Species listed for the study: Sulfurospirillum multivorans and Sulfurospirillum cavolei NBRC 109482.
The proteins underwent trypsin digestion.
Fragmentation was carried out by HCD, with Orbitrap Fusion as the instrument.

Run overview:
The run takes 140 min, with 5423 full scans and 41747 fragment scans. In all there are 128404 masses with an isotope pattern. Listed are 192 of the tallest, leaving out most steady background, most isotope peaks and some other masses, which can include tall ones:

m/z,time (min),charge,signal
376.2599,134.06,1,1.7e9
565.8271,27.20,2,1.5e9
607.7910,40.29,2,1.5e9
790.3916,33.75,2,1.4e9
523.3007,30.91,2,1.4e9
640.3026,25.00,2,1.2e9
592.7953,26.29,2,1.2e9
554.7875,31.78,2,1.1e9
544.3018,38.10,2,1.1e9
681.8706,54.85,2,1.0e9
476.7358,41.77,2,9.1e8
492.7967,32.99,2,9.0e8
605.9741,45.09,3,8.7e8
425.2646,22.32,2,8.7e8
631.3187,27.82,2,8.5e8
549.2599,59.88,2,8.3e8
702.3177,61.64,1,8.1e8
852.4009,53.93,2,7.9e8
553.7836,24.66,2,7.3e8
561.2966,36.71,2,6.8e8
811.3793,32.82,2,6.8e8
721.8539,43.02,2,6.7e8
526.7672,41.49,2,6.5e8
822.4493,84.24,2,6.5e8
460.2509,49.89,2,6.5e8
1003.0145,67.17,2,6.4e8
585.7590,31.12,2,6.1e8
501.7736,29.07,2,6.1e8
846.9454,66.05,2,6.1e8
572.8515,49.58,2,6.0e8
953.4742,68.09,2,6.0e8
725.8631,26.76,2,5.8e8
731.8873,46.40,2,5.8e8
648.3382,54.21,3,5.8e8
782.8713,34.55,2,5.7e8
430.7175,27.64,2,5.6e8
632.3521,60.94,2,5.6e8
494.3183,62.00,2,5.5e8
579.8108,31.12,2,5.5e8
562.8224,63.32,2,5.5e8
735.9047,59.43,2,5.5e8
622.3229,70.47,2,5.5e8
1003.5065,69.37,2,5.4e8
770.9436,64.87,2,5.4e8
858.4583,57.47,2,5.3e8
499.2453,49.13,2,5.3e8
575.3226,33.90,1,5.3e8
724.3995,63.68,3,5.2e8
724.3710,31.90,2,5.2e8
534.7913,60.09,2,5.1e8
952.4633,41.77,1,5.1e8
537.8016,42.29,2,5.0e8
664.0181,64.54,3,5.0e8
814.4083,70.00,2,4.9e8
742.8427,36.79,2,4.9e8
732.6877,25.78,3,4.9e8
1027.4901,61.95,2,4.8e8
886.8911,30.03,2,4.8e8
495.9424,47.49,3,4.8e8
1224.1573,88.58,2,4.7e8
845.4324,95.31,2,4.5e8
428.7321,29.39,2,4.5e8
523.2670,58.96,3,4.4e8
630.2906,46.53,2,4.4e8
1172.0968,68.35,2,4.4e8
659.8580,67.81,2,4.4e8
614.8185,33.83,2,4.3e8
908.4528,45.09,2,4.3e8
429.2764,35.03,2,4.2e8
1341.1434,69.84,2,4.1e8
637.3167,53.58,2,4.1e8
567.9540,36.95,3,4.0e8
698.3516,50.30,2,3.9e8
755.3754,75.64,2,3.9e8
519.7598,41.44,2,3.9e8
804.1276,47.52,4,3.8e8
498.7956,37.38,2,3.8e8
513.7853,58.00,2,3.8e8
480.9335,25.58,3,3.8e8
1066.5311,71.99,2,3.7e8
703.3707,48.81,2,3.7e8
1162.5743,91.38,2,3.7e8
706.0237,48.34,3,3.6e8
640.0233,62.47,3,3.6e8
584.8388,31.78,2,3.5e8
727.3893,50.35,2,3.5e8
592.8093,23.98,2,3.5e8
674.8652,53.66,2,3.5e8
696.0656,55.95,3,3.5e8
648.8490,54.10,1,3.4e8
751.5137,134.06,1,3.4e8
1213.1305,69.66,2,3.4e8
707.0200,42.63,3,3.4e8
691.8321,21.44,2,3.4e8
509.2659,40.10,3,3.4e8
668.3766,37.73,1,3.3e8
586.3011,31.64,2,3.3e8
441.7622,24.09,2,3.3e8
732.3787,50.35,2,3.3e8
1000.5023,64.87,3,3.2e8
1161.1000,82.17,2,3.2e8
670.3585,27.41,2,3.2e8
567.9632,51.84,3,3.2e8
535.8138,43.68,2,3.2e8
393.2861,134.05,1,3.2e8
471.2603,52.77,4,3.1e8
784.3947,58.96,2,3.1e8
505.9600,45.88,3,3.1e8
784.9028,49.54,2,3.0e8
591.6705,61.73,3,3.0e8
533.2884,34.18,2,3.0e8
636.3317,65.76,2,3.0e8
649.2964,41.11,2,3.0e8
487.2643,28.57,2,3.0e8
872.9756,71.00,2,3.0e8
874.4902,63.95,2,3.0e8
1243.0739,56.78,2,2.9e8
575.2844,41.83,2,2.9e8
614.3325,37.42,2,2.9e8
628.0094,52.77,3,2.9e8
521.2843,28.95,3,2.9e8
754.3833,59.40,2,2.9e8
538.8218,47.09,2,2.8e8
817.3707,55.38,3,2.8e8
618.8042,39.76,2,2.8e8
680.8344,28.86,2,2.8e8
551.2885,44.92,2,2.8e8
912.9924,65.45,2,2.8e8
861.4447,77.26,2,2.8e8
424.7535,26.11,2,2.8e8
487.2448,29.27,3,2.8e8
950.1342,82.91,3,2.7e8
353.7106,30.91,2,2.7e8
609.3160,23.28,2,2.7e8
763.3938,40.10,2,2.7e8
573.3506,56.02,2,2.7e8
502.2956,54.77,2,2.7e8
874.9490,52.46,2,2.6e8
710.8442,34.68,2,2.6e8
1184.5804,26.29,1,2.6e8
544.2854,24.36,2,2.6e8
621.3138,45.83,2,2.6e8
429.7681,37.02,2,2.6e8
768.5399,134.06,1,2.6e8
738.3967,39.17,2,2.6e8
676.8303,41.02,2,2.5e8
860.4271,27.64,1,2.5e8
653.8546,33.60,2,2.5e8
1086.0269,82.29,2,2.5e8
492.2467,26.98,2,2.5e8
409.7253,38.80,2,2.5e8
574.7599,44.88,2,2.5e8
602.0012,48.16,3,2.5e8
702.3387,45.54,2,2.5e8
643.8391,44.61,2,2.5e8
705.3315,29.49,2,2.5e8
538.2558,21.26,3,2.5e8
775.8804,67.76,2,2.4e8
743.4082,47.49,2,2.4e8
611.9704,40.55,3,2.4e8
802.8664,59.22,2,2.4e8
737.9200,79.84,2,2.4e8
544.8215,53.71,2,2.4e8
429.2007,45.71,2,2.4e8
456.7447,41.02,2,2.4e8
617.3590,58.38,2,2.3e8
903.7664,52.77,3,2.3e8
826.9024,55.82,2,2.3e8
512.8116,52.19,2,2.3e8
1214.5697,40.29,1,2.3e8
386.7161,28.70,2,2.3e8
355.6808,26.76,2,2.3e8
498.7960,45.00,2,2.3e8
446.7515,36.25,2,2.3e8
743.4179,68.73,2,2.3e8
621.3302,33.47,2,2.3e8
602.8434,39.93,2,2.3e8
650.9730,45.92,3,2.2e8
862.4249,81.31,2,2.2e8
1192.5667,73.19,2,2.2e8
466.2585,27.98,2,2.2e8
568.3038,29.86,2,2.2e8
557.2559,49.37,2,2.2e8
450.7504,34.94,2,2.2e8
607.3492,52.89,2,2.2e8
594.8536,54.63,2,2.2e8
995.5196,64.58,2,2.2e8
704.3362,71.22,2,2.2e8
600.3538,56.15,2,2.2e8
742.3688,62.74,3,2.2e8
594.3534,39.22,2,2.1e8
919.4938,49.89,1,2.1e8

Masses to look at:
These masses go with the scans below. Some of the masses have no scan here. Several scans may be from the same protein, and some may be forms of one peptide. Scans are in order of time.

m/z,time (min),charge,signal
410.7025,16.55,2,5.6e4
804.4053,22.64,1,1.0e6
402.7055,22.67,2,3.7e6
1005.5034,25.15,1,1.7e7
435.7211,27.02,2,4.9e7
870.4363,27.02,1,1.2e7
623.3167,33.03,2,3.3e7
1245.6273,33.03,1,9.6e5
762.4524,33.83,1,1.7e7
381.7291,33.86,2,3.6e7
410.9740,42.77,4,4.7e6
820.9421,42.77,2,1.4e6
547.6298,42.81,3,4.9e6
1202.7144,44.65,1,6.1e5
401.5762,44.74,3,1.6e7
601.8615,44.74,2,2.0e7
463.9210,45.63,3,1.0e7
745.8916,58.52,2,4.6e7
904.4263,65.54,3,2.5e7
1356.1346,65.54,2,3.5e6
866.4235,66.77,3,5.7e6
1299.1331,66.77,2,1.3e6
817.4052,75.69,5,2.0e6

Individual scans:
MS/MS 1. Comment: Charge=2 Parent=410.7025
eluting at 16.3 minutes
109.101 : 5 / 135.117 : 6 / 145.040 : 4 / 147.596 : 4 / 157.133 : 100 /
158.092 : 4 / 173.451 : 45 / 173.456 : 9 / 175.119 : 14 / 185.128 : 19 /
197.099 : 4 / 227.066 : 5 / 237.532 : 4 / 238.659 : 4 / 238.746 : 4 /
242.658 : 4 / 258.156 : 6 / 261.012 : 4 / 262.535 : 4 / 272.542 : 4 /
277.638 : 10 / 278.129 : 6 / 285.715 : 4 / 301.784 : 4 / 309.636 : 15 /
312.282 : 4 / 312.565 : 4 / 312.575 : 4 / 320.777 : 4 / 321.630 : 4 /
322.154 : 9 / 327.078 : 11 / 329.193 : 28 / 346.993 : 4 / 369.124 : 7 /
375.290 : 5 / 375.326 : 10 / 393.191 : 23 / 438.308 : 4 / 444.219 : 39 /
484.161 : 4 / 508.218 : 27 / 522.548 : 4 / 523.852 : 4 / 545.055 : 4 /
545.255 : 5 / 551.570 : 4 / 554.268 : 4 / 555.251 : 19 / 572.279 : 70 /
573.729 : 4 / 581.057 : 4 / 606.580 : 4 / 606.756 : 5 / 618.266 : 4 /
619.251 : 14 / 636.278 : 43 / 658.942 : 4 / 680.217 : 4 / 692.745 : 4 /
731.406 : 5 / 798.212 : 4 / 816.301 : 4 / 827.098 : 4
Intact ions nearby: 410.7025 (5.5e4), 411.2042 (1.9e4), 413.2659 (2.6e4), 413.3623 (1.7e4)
Top candidate: ALQDAM(ox)R
P(correct): 0.99
Other possibilities: -
Assigned peaks: {"175.12": "y1+ +R", "322.15": "y2+ +M(ox)", "393.19": "y3+ +A", "508.22": "y4+ +D", "636.28": "y5+ +Q", "185.13": "b2+ +AL", "158.09": "y1-NH3+", "258.16": "y2-CH4SO+", "329.19": "y3-CH4SO+", "444.22": "y4-CH4SO+", "572.28": "y5-CH4SO+", "618.27": "y5-H2O+", "619.25": "y5-NH3+", "309.64": "y5-H2O++", "157.13": "a2+"}

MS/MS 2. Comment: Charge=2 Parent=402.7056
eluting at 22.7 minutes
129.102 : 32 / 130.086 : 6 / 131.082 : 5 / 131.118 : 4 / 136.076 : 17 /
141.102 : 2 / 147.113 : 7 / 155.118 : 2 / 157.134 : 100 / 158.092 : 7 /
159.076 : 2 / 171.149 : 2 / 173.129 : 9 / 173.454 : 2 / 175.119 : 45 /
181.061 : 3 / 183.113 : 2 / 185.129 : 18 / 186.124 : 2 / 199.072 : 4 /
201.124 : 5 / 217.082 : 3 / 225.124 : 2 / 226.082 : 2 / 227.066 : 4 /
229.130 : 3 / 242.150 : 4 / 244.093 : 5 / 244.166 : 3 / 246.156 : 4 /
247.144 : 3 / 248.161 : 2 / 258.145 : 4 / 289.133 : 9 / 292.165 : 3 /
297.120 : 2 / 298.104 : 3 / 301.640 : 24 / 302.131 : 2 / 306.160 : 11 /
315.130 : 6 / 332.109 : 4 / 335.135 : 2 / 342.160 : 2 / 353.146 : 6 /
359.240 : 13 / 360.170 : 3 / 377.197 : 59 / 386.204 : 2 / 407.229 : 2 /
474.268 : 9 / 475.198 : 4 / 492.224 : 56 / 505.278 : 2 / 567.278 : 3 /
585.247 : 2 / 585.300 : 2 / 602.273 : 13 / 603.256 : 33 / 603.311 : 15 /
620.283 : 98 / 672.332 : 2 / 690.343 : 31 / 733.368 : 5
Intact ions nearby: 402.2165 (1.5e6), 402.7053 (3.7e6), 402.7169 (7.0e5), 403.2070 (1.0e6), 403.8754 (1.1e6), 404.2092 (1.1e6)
Against scan 1, the neutral mass is about 15.99 Da lighter. Recurring here: that scan's b2+ and y1+. Moved by the same mass: that scan's y2+ to 306.16, y3+ to 377.20, y4+ to 492.22, y5+ to 620.28.
Top candidate: ALQDAMR
P(correct): 0.99
Other possibilities: -
Assigned peaks: {"175.12": "y1+ +R", "306.16": "y2+ +M", "377.20": "y3+ +A", "492.22": "y4+ +D", "620.28": "y5+ +Q", "733.37": "y6+ +L", "185.13": "b2+ +AL", "158.09": "y1-NH3+", "289.13": "y2-NH3+", "360.17": "y3-NH3+", "475.20": "y4-NH3+", "602.27": "y5-H2O+", "603.26": "y5-NH3+", "301.64": "y5-H2O++", "302.13": "y5-NH3++", "157.13": "a2+", "242.15": "LQ internal", "244.09": "QD internal", "315.13": "QDA internal"}
Probable co-eluting peptide: LSEDLAR, charge 2, m/z 402.22; its peaks: b2+ 201.12, y2+ 246.16, y3+ 359.24, y4+ 474.27, y5+ 603.31, y6+ 690.34

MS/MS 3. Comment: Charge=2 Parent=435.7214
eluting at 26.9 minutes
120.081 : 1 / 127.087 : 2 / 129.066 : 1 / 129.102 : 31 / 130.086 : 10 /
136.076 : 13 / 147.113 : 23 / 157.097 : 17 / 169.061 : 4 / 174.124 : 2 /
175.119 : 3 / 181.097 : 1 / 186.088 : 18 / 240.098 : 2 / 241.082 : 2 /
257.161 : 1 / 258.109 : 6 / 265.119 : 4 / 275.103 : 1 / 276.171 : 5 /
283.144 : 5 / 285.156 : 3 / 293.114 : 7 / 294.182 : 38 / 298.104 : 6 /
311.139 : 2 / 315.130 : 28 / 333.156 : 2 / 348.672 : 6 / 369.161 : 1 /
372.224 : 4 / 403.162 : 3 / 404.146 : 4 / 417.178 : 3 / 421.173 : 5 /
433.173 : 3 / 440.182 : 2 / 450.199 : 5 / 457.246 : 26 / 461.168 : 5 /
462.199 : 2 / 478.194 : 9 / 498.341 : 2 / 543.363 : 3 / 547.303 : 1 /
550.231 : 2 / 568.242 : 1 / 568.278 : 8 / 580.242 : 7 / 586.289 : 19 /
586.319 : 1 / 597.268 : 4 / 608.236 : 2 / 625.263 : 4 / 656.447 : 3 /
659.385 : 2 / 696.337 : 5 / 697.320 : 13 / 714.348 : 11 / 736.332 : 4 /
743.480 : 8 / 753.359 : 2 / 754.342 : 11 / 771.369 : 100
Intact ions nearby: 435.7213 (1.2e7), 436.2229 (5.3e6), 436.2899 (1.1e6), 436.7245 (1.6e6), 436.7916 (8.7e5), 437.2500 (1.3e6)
Top candidate: VGQEYFK
P(correct): 0.99
Other possibilities: -
Assigned peaks: {"147.11": "y1+ +K", "294.18": "y2+ +F", "457.25": "y3+ +Y", "586.29": "y4+ +E", "714.35": "y5+ +Q", "771.37": "y6+ +G", "157.10": "b2+ +VG", "285.16": "b3+ +Q", "130.09": "y1-NH3+", "276.17": "y2-H2O+", "568.28": "y4-H2O+", "696.34": "y5-H2O+", "697.32": "y5-NH3+", "348.67": "y5-H2O++", "753.36": "y6-H2O+", "754.34": "y6-NH3+", "129.10": "a2+", "257.16": "a3+", "186.09": "GQ internal", "240.10": "QE-H2O internal", "258.11": "QE internal", "265.12": "EY-CO internal", "275.10": "EY-H2O internal", "283.14": "YF-CO internal", "293.11": "EY internal", "311.14": "YF internal", "315.13": "GQE internal", "403.16": "QEY-H2O internal", "421.17": "QEY internal", "440.18": "EYF internal", "478.19": "GQEY internal", "568.24": "QEYF internal", "120.08": "imm(F)", "136.08": "imm(Y)"}

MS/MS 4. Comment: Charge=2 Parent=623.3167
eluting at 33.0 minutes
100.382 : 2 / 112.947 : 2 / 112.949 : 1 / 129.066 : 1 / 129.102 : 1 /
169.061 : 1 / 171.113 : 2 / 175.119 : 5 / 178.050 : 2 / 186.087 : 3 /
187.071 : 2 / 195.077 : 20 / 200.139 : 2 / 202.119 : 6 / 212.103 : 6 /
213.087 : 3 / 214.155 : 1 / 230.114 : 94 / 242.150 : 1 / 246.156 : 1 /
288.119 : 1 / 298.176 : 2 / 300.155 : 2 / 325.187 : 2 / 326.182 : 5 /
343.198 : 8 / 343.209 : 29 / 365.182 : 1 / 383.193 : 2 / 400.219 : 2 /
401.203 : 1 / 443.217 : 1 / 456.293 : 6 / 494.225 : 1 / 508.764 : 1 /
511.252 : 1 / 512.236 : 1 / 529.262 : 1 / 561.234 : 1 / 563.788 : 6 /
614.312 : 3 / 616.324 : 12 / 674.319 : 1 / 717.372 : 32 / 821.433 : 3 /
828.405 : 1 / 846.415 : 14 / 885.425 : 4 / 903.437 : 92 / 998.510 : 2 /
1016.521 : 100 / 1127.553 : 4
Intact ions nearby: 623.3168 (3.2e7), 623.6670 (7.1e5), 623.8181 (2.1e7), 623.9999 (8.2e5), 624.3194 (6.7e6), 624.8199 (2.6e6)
Top candidate: TQLGETC(cam)IPAR
P(correct): 0.99
Other possibilities: -
Assigned peaks: {"175.12": "y1+ +R", "246.16": "y2+ +A", "343.21": "y3+ +P", "456.29": "y4+ +I", "616.32": "y5+ +C(cam)", "717.37": "y6+ +T", "846.42": "y7+ +E", "1016.52": "y9+ +LG", "508.76": "y9++", "230.11": "b2+ +TQ", "343.20": "b3+ +L", "400.22": "b4+ +G", "529.26": "b5+ +E", "326.18": "y3-NH3+", "300.16": "y5-NH3++", "828.41": "y7-H2O+", "443.22": "y8-H2O++", "998.51": "y9-H2O+", "1127.55": "y10-NH3+", "563.79": "y10-H2O++", "212.10": "b2-H2O+", "213.09": "b2-NH3+", "325.19": "b3-H2O+", "383.19": "b4-NH3+", "511.25": "b5-H2O+", "512.24": "b5-NH3+", "202.12": "a2+", "614.31": "p-H2O++", "169.06": "GE-H2O internal", "171.11": "LG internal", "187.07": "GE internal", "214.16": "QL-CO internal", "242.15": "QL internal", "288.12": "GET internal", "401.20": "LGET internal"}

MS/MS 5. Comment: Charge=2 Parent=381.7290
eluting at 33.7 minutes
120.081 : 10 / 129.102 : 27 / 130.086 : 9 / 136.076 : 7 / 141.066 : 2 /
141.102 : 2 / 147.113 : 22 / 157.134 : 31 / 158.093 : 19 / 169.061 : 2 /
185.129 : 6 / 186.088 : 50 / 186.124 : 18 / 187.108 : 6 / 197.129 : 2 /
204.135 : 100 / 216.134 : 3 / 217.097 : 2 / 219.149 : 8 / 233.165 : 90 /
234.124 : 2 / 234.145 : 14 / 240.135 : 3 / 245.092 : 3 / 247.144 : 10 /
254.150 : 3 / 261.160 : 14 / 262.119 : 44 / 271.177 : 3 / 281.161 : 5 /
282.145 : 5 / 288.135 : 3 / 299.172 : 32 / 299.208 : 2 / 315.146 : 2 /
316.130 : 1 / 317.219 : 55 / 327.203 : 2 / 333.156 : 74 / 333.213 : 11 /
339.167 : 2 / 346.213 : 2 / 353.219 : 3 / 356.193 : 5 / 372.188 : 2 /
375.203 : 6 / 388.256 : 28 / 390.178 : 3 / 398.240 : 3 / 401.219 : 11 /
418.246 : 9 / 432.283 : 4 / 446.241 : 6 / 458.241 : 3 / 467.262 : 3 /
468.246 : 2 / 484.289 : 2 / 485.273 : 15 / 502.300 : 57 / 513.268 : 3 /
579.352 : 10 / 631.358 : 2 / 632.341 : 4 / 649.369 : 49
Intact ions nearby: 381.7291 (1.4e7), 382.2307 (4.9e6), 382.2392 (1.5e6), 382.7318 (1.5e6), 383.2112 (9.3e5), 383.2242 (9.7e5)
Top candidate: LFNAIGK
P(correct): 0.99
Other possibilities: -
Assigned peaks: {"147.11": "y1+ +K", "204.14": "y2+ +G", "317.22": "y3+ +I", "388.26": "y4+ +A", "502.30": "y5+ +N", "649.37": "y6+ +F", "261.16": "b2+ +LF", "375.20": "b3+ +N", "446.24": "b4+ +A", "129.10": "y1-H2O+", "130.09": "y1-NH3+", "186.12": "y2-H2O+", "187.11": "y2-NH3+", "299.21": "y3-H2O+", "485.27": "y5-NH3+", "632.34": "y6-NH3+", "233.17": "a2+", "418.25": "a4+", "157.13": "AI-CO internal", "158.09": "NA-CO internal", "185.13": "AI internal", "186.09": "NA internal", "234.12": "FN-CO internal", "262.12": "FN internal", "299.17": "NAI internal", "333.16": "FNA internal", "356.19": "NAIG internal", "120.08": "imm(F)"}

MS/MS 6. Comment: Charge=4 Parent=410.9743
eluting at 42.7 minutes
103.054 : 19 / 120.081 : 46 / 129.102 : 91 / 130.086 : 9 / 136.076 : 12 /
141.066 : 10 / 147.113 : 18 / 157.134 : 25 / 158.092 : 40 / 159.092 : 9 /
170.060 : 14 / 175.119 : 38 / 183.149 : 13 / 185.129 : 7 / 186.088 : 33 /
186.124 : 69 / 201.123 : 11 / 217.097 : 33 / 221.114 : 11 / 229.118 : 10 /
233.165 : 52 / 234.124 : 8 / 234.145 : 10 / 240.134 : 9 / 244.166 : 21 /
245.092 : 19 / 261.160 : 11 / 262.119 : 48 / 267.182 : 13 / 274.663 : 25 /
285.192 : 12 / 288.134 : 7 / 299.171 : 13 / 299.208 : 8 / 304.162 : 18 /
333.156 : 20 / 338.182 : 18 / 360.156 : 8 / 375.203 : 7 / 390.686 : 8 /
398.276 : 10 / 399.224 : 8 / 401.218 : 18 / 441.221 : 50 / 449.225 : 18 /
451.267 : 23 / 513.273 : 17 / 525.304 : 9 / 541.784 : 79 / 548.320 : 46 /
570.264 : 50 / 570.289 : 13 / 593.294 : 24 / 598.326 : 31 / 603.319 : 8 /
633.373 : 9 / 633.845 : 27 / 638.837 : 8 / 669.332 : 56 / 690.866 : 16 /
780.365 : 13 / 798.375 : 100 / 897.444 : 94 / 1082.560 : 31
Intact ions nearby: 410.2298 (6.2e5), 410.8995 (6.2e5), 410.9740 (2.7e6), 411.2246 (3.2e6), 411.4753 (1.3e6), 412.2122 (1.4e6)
Relative to scan 5, the neutral mass is about 878.42 Da heavier. Shared peaks include scan 5's b2+ and b3+. Moved by the same mass: that scan's y2+ to 1082.56 (y9+ here).
Top candidate: LFNAIGKVEVEHER
P(correct): 0.99
Other possibilities: -
Assigned peaks: {"175.12": "y1+ +R", "304.16": "y2+ +E", "441.22": "y3+ +H", "221.11": "y3++", "570.26": "y4+ +E", "669.33": "y5+ +V", "798.38": "y6+ +E", "897.44": "y7+ +V", "449.23": "y7++", "513.27": "y8++ +K", "1082.56": "y9+ +G", "541.78": "y9++", "598.33": "y10++ +I", "399.22": "y10+++", "633.85": "y11++ +A", "690.87": "y12++ +N", "261.16": "b2+ +LF", "375.20": "b3+ +N", "158.09": "y1-NH3+", "780.37": "y6-H2O+", "390.69": "y6-H2O++", "233.17": "a2+", "157.13": "AI-CO internal", "185.13": "AI internal", "186.09": "NA internal", "186.12": "GK internal", "201.12": "VE-CO internal", "229.12": "VE internal", "234.12": "FN-CO internal", "262.12": "FN internal", "285.19": "GKV internal", "299.17": "NAI internal", "299.21": "IGK internal", "333.16": "FNA internal", "398.28": "IGKV internal", "120.08": "imm(F)"}

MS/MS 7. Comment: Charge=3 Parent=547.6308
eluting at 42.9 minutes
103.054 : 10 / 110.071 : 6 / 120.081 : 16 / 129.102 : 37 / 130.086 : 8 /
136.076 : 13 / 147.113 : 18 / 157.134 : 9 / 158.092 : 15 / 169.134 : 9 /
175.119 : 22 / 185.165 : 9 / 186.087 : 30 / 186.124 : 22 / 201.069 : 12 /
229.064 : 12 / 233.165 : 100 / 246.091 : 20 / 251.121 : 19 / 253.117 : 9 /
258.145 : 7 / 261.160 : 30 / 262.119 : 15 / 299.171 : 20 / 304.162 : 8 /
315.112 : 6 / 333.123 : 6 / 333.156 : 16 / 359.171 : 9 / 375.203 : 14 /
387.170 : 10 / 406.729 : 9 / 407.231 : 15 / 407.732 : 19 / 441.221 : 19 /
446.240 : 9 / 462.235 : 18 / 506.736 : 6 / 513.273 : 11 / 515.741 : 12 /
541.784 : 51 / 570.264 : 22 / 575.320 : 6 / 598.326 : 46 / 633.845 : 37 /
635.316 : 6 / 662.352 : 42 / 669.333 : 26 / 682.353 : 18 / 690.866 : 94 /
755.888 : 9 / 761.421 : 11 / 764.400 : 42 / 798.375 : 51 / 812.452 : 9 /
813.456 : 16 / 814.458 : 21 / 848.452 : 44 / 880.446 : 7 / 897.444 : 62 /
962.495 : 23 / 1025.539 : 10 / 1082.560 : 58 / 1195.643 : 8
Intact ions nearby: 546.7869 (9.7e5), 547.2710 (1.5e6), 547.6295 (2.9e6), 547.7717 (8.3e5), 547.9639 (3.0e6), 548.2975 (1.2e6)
Same neutral mass as scan 6, in a different charge state and at about the same time. Shared peaks include that scan's y6+, y7+, y8++, y9+, y9++, y10++, y11++ and y12++.
Top candidate: LFNAIGKVEVEHER
P(correct): 0.99
Other possibilities: -
Assigned peaks: {"175.12": "y1+ +R", "304.16": "y2+ +E", "441.22": "y3+ +H", "570.26": "y4+ +E", "669.33": "y5+ +V", "798.38": "y6+ +E", "897.44": "y7+ +V", "1025.54": "y8+ +K", "513.27": "y8++", "1082.56": "y9+ +G", "541.78": "y9++", "1195.64": "y10+ +I", "598.33": "y10++", "633.85": "y11++ +A", "690.87": "y12++ +N", "764.40": "y13++ +F", "261.16": "b2+ +LF", "375.20": "b3+ +N", "446.24": "b4+ +A", "158.09": "y1-NH3+", "682.35": "y12-NH3++", "755.89": "y13-NH3++", "233.17": "a2+", "186.09": "NA internal", "186.12": "GK internal", "262.12": "FN internal", "299.17": "NAI internal", "333.16": "FNA internal", "110.07": "imm(H)", "120.08": "imm(F)"}

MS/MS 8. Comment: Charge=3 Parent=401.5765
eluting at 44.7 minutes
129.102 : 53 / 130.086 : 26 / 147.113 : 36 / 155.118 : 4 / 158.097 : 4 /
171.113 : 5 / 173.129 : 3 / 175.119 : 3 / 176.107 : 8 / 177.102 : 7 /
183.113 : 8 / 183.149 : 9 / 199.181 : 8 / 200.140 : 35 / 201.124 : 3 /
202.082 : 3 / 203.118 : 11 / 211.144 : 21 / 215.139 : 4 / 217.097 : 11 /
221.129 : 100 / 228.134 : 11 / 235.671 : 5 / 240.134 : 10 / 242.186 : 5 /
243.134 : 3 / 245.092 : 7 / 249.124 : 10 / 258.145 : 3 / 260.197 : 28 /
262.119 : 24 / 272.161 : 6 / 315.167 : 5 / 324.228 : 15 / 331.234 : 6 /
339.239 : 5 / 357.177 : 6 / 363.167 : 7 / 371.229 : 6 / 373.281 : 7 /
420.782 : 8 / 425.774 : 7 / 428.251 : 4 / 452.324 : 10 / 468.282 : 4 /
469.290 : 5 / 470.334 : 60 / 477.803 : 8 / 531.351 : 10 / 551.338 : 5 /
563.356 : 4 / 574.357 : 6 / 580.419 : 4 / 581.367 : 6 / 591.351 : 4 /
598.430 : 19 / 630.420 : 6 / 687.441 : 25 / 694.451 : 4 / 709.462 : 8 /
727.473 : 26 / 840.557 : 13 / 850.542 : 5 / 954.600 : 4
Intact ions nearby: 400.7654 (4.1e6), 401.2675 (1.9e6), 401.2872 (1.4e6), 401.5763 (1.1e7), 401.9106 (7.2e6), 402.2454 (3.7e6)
Top candidate: TFNLEKPLLK
P(correct): 0.99
Other possibilities: -
Assigned peaks: {"147.11": "y1+ +K", "260.20": "y2+ +L", "373.28": "y3+ +L", "470.33": "y4+ +P", "235.67": "y4++", "598.43": "y5+ +K", "727.47": "y6+ +E", "840.56": "y7+ +L", "420.78": "y7++", "954.60": "y8+ +N", "477.80": "y8++", "551.34": "y9++ +F", "249.12": "b2+ +TF", "363.17": "b3+ +N", "129.10": "y1-H2O+", "130.09": "y1-NH3+", "242.19": "y2-H2O+", "452.32": "y4-H2O+", "709.46": "y6-H2O+", "469.29": "y8-NH3++", "221.13": "a2+", "183.15": "PL-CO internal", "200.14": "NL-CO internal", "211.14": "PL internal", "215.14": "LE-CO internal", "228.13": "NL internal", "240.13": "EK-H2O internal", "243.13": "LE internal", "258.15": "EK internal", "262.12": "FN internal", "324.23": "PLL internal", "339.24": "KPL internal", "357.18": "NLE internal", "371.23": "LEK internal", "468.28": "LEKP internal"}
Probable co-eluting peptide: LGVSLALK, charge 2, m/z 400.77; its peaks: b2+ 171.11, y3+ 331.23, y5+ 531.35, y6+ 630.42, y7+ 687.44

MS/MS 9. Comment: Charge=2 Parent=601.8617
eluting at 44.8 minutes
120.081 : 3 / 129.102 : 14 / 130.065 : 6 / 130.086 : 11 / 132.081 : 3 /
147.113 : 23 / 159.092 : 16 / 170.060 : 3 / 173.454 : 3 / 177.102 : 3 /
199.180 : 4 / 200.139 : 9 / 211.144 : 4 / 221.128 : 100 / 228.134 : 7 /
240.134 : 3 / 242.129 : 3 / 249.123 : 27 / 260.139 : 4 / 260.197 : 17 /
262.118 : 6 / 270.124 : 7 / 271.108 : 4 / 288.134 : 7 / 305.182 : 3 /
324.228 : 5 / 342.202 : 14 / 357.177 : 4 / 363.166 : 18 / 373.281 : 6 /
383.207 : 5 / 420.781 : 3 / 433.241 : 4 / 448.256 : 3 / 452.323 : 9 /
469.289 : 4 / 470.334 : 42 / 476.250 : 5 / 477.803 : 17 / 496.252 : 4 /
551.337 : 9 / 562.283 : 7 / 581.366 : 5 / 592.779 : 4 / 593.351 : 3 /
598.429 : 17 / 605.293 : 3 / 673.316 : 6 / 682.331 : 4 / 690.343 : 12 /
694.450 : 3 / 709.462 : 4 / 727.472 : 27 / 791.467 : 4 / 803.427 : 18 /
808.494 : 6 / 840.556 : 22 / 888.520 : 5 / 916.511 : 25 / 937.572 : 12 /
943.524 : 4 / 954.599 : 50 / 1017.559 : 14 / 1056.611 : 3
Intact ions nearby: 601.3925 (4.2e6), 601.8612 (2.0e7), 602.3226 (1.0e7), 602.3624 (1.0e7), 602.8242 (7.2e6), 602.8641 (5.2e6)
Same neutral mass as scan 8, at another charge and at about the same time. Recurring here: scan 8's y4+, y5+, y6+, y7+, y7++, y8+, y8++ and y9++.
Top candidate: TFNLEKPLLK
P(correct): 0.99
Other possibilities: -
Assigned peaks: {"147.11": "y1+ +K", "260.20": "y2+ +L", "373.28": "y3+ +L", "470.33": "y4+ +P", "598.43": "y5+ +K", "727.47": "y6+ +E", "840.56": "y7+ +L", "420.78": "y7++", "954.60": "y8+ +N", "477.80": "y8++", "551.34": "y9++ +F", "249.12": "b2+ +TF", "363.17": "b3+ +N", "476.25": "b4+ +L", "605.29": "b5+ +E", "943.52": "b8+ +KPL", "1056.61": "b9+ +L", "129.10": "y1-H2O+", "130.09": "y1-NH3+", "452.32": "y4-H2O+", "709.46": "y6-H2O+", "937.57": "y8-NH3+", "469.29": "y8-NH3++", "221.13": "a2+", "448.26": "a4+", "593.35": "p-NH3++", "200.14": "NL-CO internal", "211.14": "PL internal", "228.13": "NL internal", "262.12": "FN internal", "324.23": "PLL internal", "357.18": "NLE internal", "120.08": "imm(F)"}

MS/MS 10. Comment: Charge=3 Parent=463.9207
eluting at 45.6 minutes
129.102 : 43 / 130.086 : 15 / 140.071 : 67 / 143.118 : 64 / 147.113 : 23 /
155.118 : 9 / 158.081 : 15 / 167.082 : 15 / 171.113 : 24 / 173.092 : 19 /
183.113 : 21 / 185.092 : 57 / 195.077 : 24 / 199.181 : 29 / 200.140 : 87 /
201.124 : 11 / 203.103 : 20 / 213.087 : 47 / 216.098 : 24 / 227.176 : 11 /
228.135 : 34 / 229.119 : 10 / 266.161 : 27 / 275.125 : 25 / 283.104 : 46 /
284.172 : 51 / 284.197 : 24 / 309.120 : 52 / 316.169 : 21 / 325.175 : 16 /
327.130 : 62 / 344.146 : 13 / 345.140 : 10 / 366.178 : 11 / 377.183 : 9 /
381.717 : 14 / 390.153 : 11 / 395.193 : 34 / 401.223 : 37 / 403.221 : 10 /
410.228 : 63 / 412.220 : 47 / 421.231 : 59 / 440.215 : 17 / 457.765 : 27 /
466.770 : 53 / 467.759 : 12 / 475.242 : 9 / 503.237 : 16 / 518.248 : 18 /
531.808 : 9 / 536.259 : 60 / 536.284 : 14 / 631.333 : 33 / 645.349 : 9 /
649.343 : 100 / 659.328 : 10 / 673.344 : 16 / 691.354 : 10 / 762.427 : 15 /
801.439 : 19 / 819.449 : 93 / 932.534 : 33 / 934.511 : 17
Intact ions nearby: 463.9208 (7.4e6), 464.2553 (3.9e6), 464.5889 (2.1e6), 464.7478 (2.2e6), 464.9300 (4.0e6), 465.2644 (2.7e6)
Top candidate: ETNILGIIDHHK
P(correct): 0.99
Other possibilities: -
Assigned peaks: {"147.11": "y1+ +K", "284.17": "y2+ +H", "421.23": "y3+ +H", "536.26": "y4+ +D", "649.34": "y5+ +I", "325.18": "y5++", "762.43": "y6+ +I", "381.72": "y6++", "819.45": "y7+ +G", "410.23": "y7++", "932.53": "y8+ +L", "466.77": "y8++", "345.14": "b3+ +ETN", "129.10": "y1-H2O+", "130.09": "y1-NH3+", "266.16": "y2-H2O+", "403.22": "y3-H2O+", "518.25": "y4-H2O+", "631.33": "y5-H2O+", "316.17": "y5-H2O++", "801.44": "y7-H2O+", "401.22": "y7-H2O++", "457.77": "y8-H2O++", "213.09": "b2-H2O+", "327.13": "b3-H2O+", "440.22": "b4-H2O+", "203.10": "a2+", "143.12": "LG-CO internal", "171.11": "LG internal", "199.18": "IL-CO internal", "200.14": "NI-CO internal", "201.12": "ID-CO internal", "216.10": "TN internal", "227.18": "IL internal", "228.14": "NI internal", "229.12": "ID internal", "275.13": "HH internal", "284.20": "ILG internal", "366.18": "IDH internal", "390.15": "DHH internal", "503.24": "IDHH internal"}

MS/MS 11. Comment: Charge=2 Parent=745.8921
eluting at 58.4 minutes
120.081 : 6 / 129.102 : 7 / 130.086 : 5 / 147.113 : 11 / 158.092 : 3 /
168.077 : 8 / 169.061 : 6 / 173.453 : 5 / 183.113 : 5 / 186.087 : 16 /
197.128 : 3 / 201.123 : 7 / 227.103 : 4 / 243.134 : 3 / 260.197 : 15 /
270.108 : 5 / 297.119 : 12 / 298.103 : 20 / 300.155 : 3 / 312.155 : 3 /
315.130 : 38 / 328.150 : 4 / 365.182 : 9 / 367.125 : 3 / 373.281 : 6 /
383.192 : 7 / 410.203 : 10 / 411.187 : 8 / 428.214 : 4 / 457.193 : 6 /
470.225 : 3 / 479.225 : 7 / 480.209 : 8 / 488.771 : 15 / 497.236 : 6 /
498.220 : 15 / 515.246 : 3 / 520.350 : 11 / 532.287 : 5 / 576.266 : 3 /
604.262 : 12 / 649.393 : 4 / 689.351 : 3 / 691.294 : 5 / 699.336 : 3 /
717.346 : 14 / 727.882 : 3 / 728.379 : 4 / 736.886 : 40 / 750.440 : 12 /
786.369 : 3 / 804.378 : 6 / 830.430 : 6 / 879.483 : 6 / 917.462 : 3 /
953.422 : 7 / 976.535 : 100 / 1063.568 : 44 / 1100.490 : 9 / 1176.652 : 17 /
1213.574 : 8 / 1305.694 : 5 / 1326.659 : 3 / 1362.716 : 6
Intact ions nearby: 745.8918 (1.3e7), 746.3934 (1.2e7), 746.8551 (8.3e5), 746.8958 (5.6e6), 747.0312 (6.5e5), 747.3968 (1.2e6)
Top candidate: QGELSPETEFILK
P(correct): 0.70
Other possibilities: QGEISPETEFILK (confidence 0.30)
Mass alone cannot separate the I and L versions.
Assigned peaks for the first candidate: {"147.11": "y1+ +K", "260.20": "y2+ +L", "373.28": "y3+ +I", "520.35": "y4+ +F", "649.39": "y5+ +E", "750.44": "y6+ +T", "879.48": "y7+ +E", "976.54": "y8+ +P", "488.77": "y8++", "1063.57": "y9+ +S", "532.29": "y9++", "1176.65": "y10+ +L", "1305.69": "y11+ +E", "1362.72": "y12+ +G", "186.09": "b2+ +QG", "315.13": "b3+ +E", "428.21": "b4+ +L", "515.25": "b5+ +S", "129.10": "y1-H2O+", "130.09": "y1-NH3+", "168.08": "b2-H2O+", "169.06": "b2-NH3+", "297.12": "b3-H2O+", "298.10": "b3-NH3+", "410.20": "b4-H2O+", "411.19": "b4-NH3+", "497.24": "b5-H2O+", "498.22": "b5-NH3+", "953.42": "b9-H2O+", "1100.49": "b10-H2O+", "1213.57": "b11-H2O+", "1326.66": "b12-H2O+", "158.09": "a2+", "736.89": "p-H2O++", "183.11": "LS-H2O internal", "201.12": "LS internal", "227.10": "PE internal", "243.13": "EL internal", "300.16": "GEL internal", "328.15": "PET internal", "457.19": "PETE internal", "604.26": "PETEF internal", "717.35": "PETEFI internal", "120.08": "imm(F)"}

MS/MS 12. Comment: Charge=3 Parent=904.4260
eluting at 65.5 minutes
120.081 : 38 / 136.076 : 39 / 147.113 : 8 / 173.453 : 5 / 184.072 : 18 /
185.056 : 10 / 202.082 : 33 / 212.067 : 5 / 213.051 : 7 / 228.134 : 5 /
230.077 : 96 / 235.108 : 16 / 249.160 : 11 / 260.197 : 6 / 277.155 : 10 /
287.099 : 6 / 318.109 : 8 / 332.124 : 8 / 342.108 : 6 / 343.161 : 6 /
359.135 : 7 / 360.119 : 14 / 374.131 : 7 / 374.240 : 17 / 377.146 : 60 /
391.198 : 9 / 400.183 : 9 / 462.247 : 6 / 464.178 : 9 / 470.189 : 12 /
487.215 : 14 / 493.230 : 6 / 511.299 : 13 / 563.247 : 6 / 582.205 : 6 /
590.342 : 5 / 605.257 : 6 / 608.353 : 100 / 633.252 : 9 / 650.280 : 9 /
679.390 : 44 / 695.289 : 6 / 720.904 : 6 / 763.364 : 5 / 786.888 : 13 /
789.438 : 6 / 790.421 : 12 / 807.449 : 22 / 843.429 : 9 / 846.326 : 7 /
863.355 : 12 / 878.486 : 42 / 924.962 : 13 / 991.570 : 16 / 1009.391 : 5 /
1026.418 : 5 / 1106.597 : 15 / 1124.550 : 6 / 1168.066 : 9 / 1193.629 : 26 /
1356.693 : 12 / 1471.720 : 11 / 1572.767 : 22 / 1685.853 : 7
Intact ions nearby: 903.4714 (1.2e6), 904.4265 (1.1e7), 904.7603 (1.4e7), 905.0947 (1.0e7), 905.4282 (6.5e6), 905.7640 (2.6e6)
Top candidate: NDFSGDNLYITDYSDLAQAPHNLK
P(correct): 0.99
Other possibilities: -
Assigned peaks: {"147.11": "y1+ +K", "260.20": "y2+ +L", "374.24": "y3+ +N", "511.30": "y4+ +H", "608.35": "y5+ +P", "679.39": "y6+ +A", "807.45": "y7+ +Q", "878.49": "y8+ +A", "991.57": "y9+ +L", "1106.60": "y10+ +D", "1193.63": "y11+ +S", "1356.69": "y12+ +Y", "1471.72": "y13+ +D", "1572.77": "y14+ +T", "786.89": "y14++", "1685.85": "y15+ +I", "843.43": "y15++", "924.96": "y16++ +Y", "1124.55": "y20++", "1168.07": "y21++ +S", "230.08": "b2+ +ND", "377.15": "b3+ +F", "464.18": "b4+ +S", "863.36": "b8+", "1026.42": "b9+ +Y", "790.42": "y7-NH3+", "212.07": "b2-H2O+", "213.05": "b2-NH3+", "359.14": "b3-H2O+", "360.12": "b3-NH3+", "846.33": "b8-NH3+", "1009.39": "b9-NH3+", "202.08": "a2+", "228.13": "NL internal", "235.11": "FS internal", "249.16": "LY-CO internal", "277.16": "LY internal", "287.10": "GDN internal", "343.16": "DNL internal", "374.13": "SGDN internal", "391.20": "NLY internal", "400.18": "GDNL internal", "462.25": "PHNL internal", "493.23": "YITD internal", "120.08": "imm(F)", "136.08": "imm(Y)"}

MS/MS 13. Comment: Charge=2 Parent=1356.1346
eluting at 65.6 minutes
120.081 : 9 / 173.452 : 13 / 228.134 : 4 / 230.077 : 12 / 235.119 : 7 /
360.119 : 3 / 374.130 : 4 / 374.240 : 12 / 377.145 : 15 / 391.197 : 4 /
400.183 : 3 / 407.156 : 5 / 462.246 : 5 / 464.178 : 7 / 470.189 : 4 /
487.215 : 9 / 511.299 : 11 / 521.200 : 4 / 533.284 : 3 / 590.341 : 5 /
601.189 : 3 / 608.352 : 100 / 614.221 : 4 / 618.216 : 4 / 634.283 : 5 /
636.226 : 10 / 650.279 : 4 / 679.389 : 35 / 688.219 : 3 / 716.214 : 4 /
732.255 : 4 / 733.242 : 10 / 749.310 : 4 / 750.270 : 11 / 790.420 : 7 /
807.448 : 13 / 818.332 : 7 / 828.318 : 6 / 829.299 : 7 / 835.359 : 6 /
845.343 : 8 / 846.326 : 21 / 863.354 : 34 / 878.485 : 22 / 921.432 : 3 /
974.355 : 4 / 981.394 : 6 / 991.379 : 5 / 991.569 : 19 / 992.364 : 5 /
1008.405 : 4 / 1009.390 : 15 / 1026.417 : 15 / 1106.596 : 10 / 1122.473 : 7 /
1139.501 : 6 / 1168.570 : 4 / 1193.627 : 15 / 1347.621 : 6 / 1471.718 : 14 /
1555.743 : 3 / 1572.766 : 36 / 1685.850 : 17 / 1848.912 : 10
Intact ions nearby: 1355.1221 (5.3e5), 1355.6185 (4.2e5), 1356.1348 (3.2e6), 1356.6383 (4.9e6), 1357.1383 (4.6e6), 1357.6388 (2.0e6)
The same neutral mass as scan 12, in a different charge state and at about the same time. Recurring here: that scan's y7+, y8+, y9+, y10+, y11+, y13+, y14+ and y15+.
Top candidate: NDFSGDNLYITDYSDLAQAPHNLK
P(correct): 0.99
Other possibilities: -
Assigned peaks: {"374.24": "y3+ +NLK", "511.30": "y4+ +H", "608.35": "y5+ +P", "679.39": "y6+ +A", "807.45": "y7+ +Q", "878.49": "y8+ +A", "991.57": "y9+ +L", "1106.60": "y10+ +D", "1193.63": "y11+ +S", "1471.72": "y13+ +DY", "1572.77": "y14+ +T", "1685.85": "y15+ +I", "1848.91": "y16+ +Y", "230.08": "b2+ +ND", "377.15": "b3+ +F", "464.18": "b4+ +S", "521.20": "b5+ +G", "636.23": "b6+ +D", "750.27": "b7+ +N", "863.35": "b8+ +L", "1026.42": "b9+ +Y", "1139.50": "b10+ +I", "790.42": "y7-NH3+", "1555.74": "y14-NH3+", "360.12": "b3-NH3+", "618.22": "b6-H2O+", "732.26": "b7-H2O+", "733.24": "b7-NH3+", "845.34": "b8-H2O+", "846.33": "b8-NH3+", "1008.41": "b9-H2O+", "1009.39": "b9-NH3+", "1122.47": "b10-NH3+", "835.36": "a8+", "1347.62": "p-NH3++", "228.13": "NL internal", "235.12": "PH internal", "374.13": "SGDN internal", "391.20": "NLY internal", "400.18": "GDNL internal", "407.16": "DFSG internal", "462.25": "PHNL internal", "120.08": "imm(F)"}

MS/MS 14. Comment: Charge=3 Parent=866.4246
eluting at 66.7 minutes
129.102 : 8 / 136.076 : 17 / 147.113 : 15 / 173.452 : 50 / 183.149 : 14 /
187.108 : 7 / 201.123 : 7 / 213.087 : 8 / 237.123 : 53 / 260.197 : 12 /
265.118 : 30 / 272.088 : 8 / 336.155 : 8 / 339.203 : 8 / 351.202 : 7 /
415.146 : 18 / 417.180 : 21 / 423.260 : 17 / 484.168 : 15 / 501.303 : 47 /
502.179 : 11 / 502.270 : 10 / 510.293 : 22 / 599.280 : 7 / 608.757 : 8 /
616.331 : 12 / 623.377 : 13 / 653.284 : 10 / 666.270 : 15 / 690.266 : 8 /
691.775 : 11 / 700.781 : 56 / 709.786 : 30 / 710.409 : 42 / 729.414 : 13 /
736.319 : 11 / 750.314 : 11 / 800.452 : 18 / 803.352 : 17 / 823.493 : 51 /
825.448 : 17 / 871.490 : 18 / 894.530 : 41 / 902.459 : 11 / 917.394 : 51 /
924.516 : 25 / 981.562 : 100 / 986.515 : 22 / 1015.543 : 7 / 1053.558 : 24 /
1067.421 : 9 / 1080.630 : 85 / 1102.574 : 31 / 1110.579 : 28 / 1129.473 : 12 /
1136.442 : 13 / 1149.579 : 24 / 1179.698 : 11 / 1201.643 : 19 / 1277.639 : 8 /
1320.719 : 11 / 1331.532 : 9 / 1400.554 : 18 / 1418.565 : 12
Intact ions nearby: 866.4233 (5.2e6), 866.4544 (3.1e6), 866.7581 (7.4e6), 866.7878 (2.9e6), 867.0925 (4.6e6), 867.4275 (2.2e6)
Top candidate: TYAC(cam)GHINPDSDSVVSAISLSYLK
P(correct): 0.99
Other possibilities: -
Assigned peaks: {"147.11": "y1+ +K", "260.20": "y2+ +L", "423.26": "y3+ +Y", "510.29": "y4+ +S", "623.38": "y5+ +L", "710.41": "y6+ +S", "823.49": "y7+ +I", "894.53": "y8+ +A", "981.56": "y9+ +S", "1080.63": "y10+ +V", "1179.70": "y11+ +V", "265.12": "b2+ +TY", "336.16": "b3+ +A", "690.27": "b6+ +C(cam)GH", "803.35": "b7+ +I", "917.39": "b8+ +N", "1129.47": "b10+ +PD", "608.76": "b11++ +S", "1331.53": "b12+ +D", "666.27": "b12++", "1418.57": "b13+ +S", "709.79": "b13++", "129.10": "y1-H2O+", "1400.55": "b13-H2O+", "700.78": "b13-H2O++", "750.31": "b14-H2O++", "237.12": "a2+", "187.11": "SV internal", "201.12": "IS internal", "213.09": "PD internal", "415.15": "PDSD internal", "502.18": "PDSDS internal", "136.08": "imm(Y)"}
Probable co-eluting peptide: ETRPDLLVEGPIQYDAAIDPSVAK, charge 3, m/z 866.46; its peaks: y5+ 501.30, b5+ 599.28, y6+ 616.33, y7+ 729.41, y8+ 800.45, b7+ 825.45, y9+ 871.49, b8+ 924.52, y10+ 986.52, b9+ 1053.56, b10+ 1110.58, y11+ 1149.58, y12+ 1277.64, b12+ 1320.72

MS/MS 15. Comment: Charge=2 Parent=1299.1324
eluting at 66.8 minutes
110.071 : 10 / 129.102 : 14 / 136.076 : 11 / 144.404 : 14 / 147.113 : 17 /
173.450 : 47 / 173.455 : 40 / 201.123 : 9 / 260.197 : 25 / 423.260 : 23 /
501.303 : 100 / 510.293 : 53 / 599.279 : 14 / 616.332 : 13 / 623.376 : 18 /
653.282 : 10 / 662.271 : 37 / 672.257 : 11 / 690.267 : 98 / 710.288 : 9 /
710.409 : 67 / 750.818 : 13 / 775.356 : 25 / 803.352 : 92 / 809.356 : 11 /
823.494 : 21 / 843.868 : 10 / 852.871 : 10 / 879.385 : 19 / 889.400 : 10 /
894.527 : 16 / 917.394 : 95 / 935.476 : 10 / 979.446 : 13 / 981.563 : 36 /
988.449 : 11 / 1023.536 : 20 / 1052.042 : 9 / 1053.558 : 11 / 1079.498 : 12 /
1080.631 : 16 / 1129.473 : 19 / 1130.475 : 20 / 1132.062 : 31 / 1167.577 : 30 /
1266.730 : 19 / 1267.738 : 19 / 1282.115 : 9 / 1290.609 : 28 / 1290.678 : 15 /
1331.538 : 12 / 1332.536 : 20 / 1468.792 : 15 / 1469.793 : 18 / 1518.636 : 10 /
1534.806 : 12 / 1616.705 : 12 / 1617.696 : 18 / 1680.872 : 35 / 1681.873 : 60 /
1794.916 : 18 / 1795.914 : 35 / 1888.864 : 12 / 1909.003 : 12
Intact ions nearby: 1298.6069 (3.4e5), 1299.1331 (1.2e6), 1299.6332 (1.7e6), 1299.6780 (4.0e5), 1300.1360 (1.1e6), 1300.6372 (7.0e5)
The same neutral mass as scan 14, in a different charge state and at about the same time. The peaks in common include scan 14's y3+, y4+, y5+, y6+, y7+, y8+, y9+ and y10+.
Top candidate: TYAC(cam)GHINPDSDSVVSAISLSYLK
P(correct): 0.99
Other possibilities: -
Assigned peaks: {"147.11": "y1+ +K", "260.20": "y2+ +L", "423.26": "y3+ +Y", "510.29": "y4+ +S", "623.38": "y5+ +L", "710.41": "y6+ +S", "823.49": "y7+ +I", "894.53": "y8+ +A", "981.56": "y9+ +S", "1080.63": "y10+ +V", "1266.73": "y12+ +SV", "1468.79": "y14+ +SD", "1680.87": "y16+ +PD", "1794.92": "y17+ +N", "690.27": "b6+", "803.35": "b7+ +I", "917.39": "b8+ +N", "1129.47": "b10+ +PD", "1331.54": "b12+ +SD", "1616.71": "b15+ +SVV", "129.10": "y1-H2O+", "672.26": "b6-H2O+", "1079.50": "b21-NH3++", "662.27": "a6+", "775.36": "a7+", "889.40": "a8+", "1290.61": "p-NH3++", "201.12": "IS internal", "110.07": "imm(H)", "136.08": "imm(Y)", "1130.48": "b10+ iso1", "1267.74": "y12+ iso1", "1469.79": "y14+ iso1", "1617.70": "b15+ iso1", "1681.87": "y16+ iso1", "1795.91": "y17+ iso1"}
Probable co-eluting peptide: ETRPDLLVEGPIQYDAAIDPSVAK, charge 2, m/z 1299.18; its peaks: y5+ 501.30, b5+ 599.28, y6+ 616.33, b9+ 1053.56

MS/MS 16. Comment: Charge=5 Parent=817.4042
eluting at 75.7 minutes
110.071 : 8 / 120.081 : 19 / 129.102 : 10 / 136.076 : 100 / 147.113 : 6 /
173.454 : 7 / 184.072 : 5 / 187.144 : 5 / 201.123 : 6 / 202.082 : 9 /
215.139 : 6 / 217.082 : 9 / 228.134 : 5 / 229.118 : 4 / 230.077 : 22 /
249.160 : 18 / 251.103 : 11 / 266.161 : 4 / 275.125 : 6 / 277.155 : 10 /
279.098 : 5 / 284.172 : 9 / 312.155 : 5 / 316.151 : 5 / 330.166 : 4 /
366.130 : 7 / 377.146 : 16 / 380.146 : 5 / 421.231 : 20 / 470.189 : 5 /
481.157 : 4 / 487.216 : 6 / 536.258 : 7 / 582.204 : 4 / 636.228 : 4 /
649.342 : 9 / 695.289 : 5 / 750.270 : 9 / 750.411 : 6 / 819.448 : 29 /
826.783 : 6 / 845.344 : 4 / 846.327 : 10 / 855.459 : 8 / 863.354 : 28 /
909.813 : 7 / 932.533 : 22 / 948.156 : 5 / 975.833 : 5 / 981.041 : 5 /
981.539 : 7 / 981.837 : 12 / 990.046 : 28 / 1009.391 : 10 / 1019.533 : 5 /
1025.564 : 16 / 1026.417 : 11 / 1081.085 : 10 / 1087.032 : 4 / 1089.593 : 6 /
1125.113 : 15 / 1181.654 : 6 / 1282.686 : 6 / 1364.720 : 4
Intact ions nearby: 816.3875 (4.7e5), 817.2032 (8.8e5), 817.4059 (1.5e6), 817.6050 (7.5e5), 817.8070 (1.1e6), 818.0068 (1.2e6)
Top candidate: NDFSGDNLYITDYSDLAQAPHNLKETNILGIIDHHK via the M+1 peak
P(correct): 0.99
Other possibilities: -
Assigned peaks: {"147.11": "y1+ +K", "284.17": "y2+ +H", "421.23": "y3+ +H", "536.26": "y4+ +D", "649.34": "y5+ +I", "819.45": "y7+ +GI", "932.53": "y8+ +L", "990.05": "y17++", "1025.56": "y18++ +A", "1089.59": "y19++ +Q", "1125.11": "y20++ +A", "750.41": "y20+++", "1181.65": "y21++ +L", "1282.69": "y23++ +SD", "855.46": "y23+++", "909.81": "y24+++ +Y", "948.16": "y25+++ +D", "981.84": "y26+++ +T", "1019.53": "y27+++ +I", "230.08": "b2+ +ND", "377.15": "b3+ +F", "636.23": "b6+ +SGD", "750.27": "b7+ +N", "863.35": "b8+ +L", "1026.42": "b9+ +Y", "129.10": "y1-H2O+", "266.16": "y2-H2O+", "981.04": "y17-H2O++", "981.54": "y17-NH3++", "1081.09": "y19-NH3++", "845.34": "b8-H2O+", "846.33": "b8-NH3+", "1009.39": "b9-NH3+", "202.08": "a2+", "187.14": "IT-CO internal", "201.12": "DL-CO internal", "215.14": "IT internal", "217.08": "TD internal", "228.13": "NL internal", "229.12": "DL internal", "249.16": "LY-CO internal", "251.10": "YS internal", "275.13": "HH internal", "277.16": "LY internal", "279.10": "DY internal", "312.16": "ITD-H2O internal", "316.15": "SDL internal", "330.17": "ITD internal", "366.13": "DYS internal", "380.15": "TDY internal", "481.16": "DYSD internal", "110.07": "imm(H)", "120.08": "imm(F)", "136.08": "imm(Y)"}

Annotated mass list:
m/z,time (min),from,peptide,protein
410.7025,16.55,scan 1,ALQDAM(ox)R,Rubrerythrin (A0AA86AMF8)
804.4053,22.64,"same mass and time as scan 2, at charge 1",ALQDAMR,Rubrerythrin (A0AA86AMF8)
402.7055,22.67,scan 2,ALQDAMR,Rubrerythrin (A0AA86AMF8)
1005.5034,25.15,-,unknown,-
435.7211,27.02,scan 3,VGQEYFK,Rubrerythrin (A0AA86AMF8)
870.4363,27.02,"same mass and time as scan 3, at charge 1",VGQEYFK,Rubrerythrin (A0AA86AMF8)
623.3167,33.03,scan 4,TQLGETC(cam)IPAR,ppa1
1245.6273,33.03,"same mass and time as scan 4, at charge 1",TQLGETC(cam)IPAR,ppa1
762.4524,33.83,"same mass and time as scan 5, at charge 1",LFNAIGK,Rubrerythrin (A0AA86AMF8)
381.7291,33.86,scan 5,LFNAIGK,Rubrerythrin (A0AA86AMF8)
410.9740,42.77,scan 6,LFNAIGKVEVEHER,Rubrerythrin (A0AA86AMF8)
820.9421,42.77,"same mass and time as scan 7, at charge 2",LFNAIGKVEVEHER,Rubrerythrin (A0AA86AMF8)
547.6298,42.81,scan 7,LFNAIGKVEVEHER,Rubrerythrin (A0AA86AMF8)
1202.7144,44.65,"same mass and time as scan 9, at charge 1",TFNLEKPLLK,ppa1
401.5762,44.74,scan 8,TFNLEKPLLK,ppa1
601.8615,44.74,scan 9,TFNLEKPLLK,ppa1
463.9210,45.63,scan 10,ETNILGIIDHHK,ppa1
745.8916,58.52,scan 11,QGELSPETEFILK (I or L uncertain),ppa1
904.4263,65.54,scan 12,NDFSGDNLYITDYSDLAQAPHNLK,ppa1
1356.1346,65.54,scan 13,NDFSGDNLYITDYSDLAQAPHNLK,ppa1
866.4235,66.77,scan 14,TYAC(cam)GHINPDSDSVVSAISLSYLK,ppa1
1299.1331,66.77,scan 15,TYAC(cam)GHINPDSDSVVSAISLSYLK,ppa1
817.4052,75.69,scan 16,NDFSGDNLYITDYSDLAQAPHNLKETNILGIIDHHK via the M+1 peak,ppa1

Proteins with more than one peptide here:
- Scans 1, 2, 3, 5, 6 and 7: 4 peptides of Rubrerythrin (SMUL_1899, A0AA86AMF8). These scans cover residues 145-158, 162-168 and 204-210 of its 216 residues.
- Scans 4, 8, 9, 10, 11, 12, 13, 14, 15 and 16: 7 peptides of inorganic diphosphatase (ppa1, A0AA86ALF2). These scans cover residues 3-96 of its 305 residues.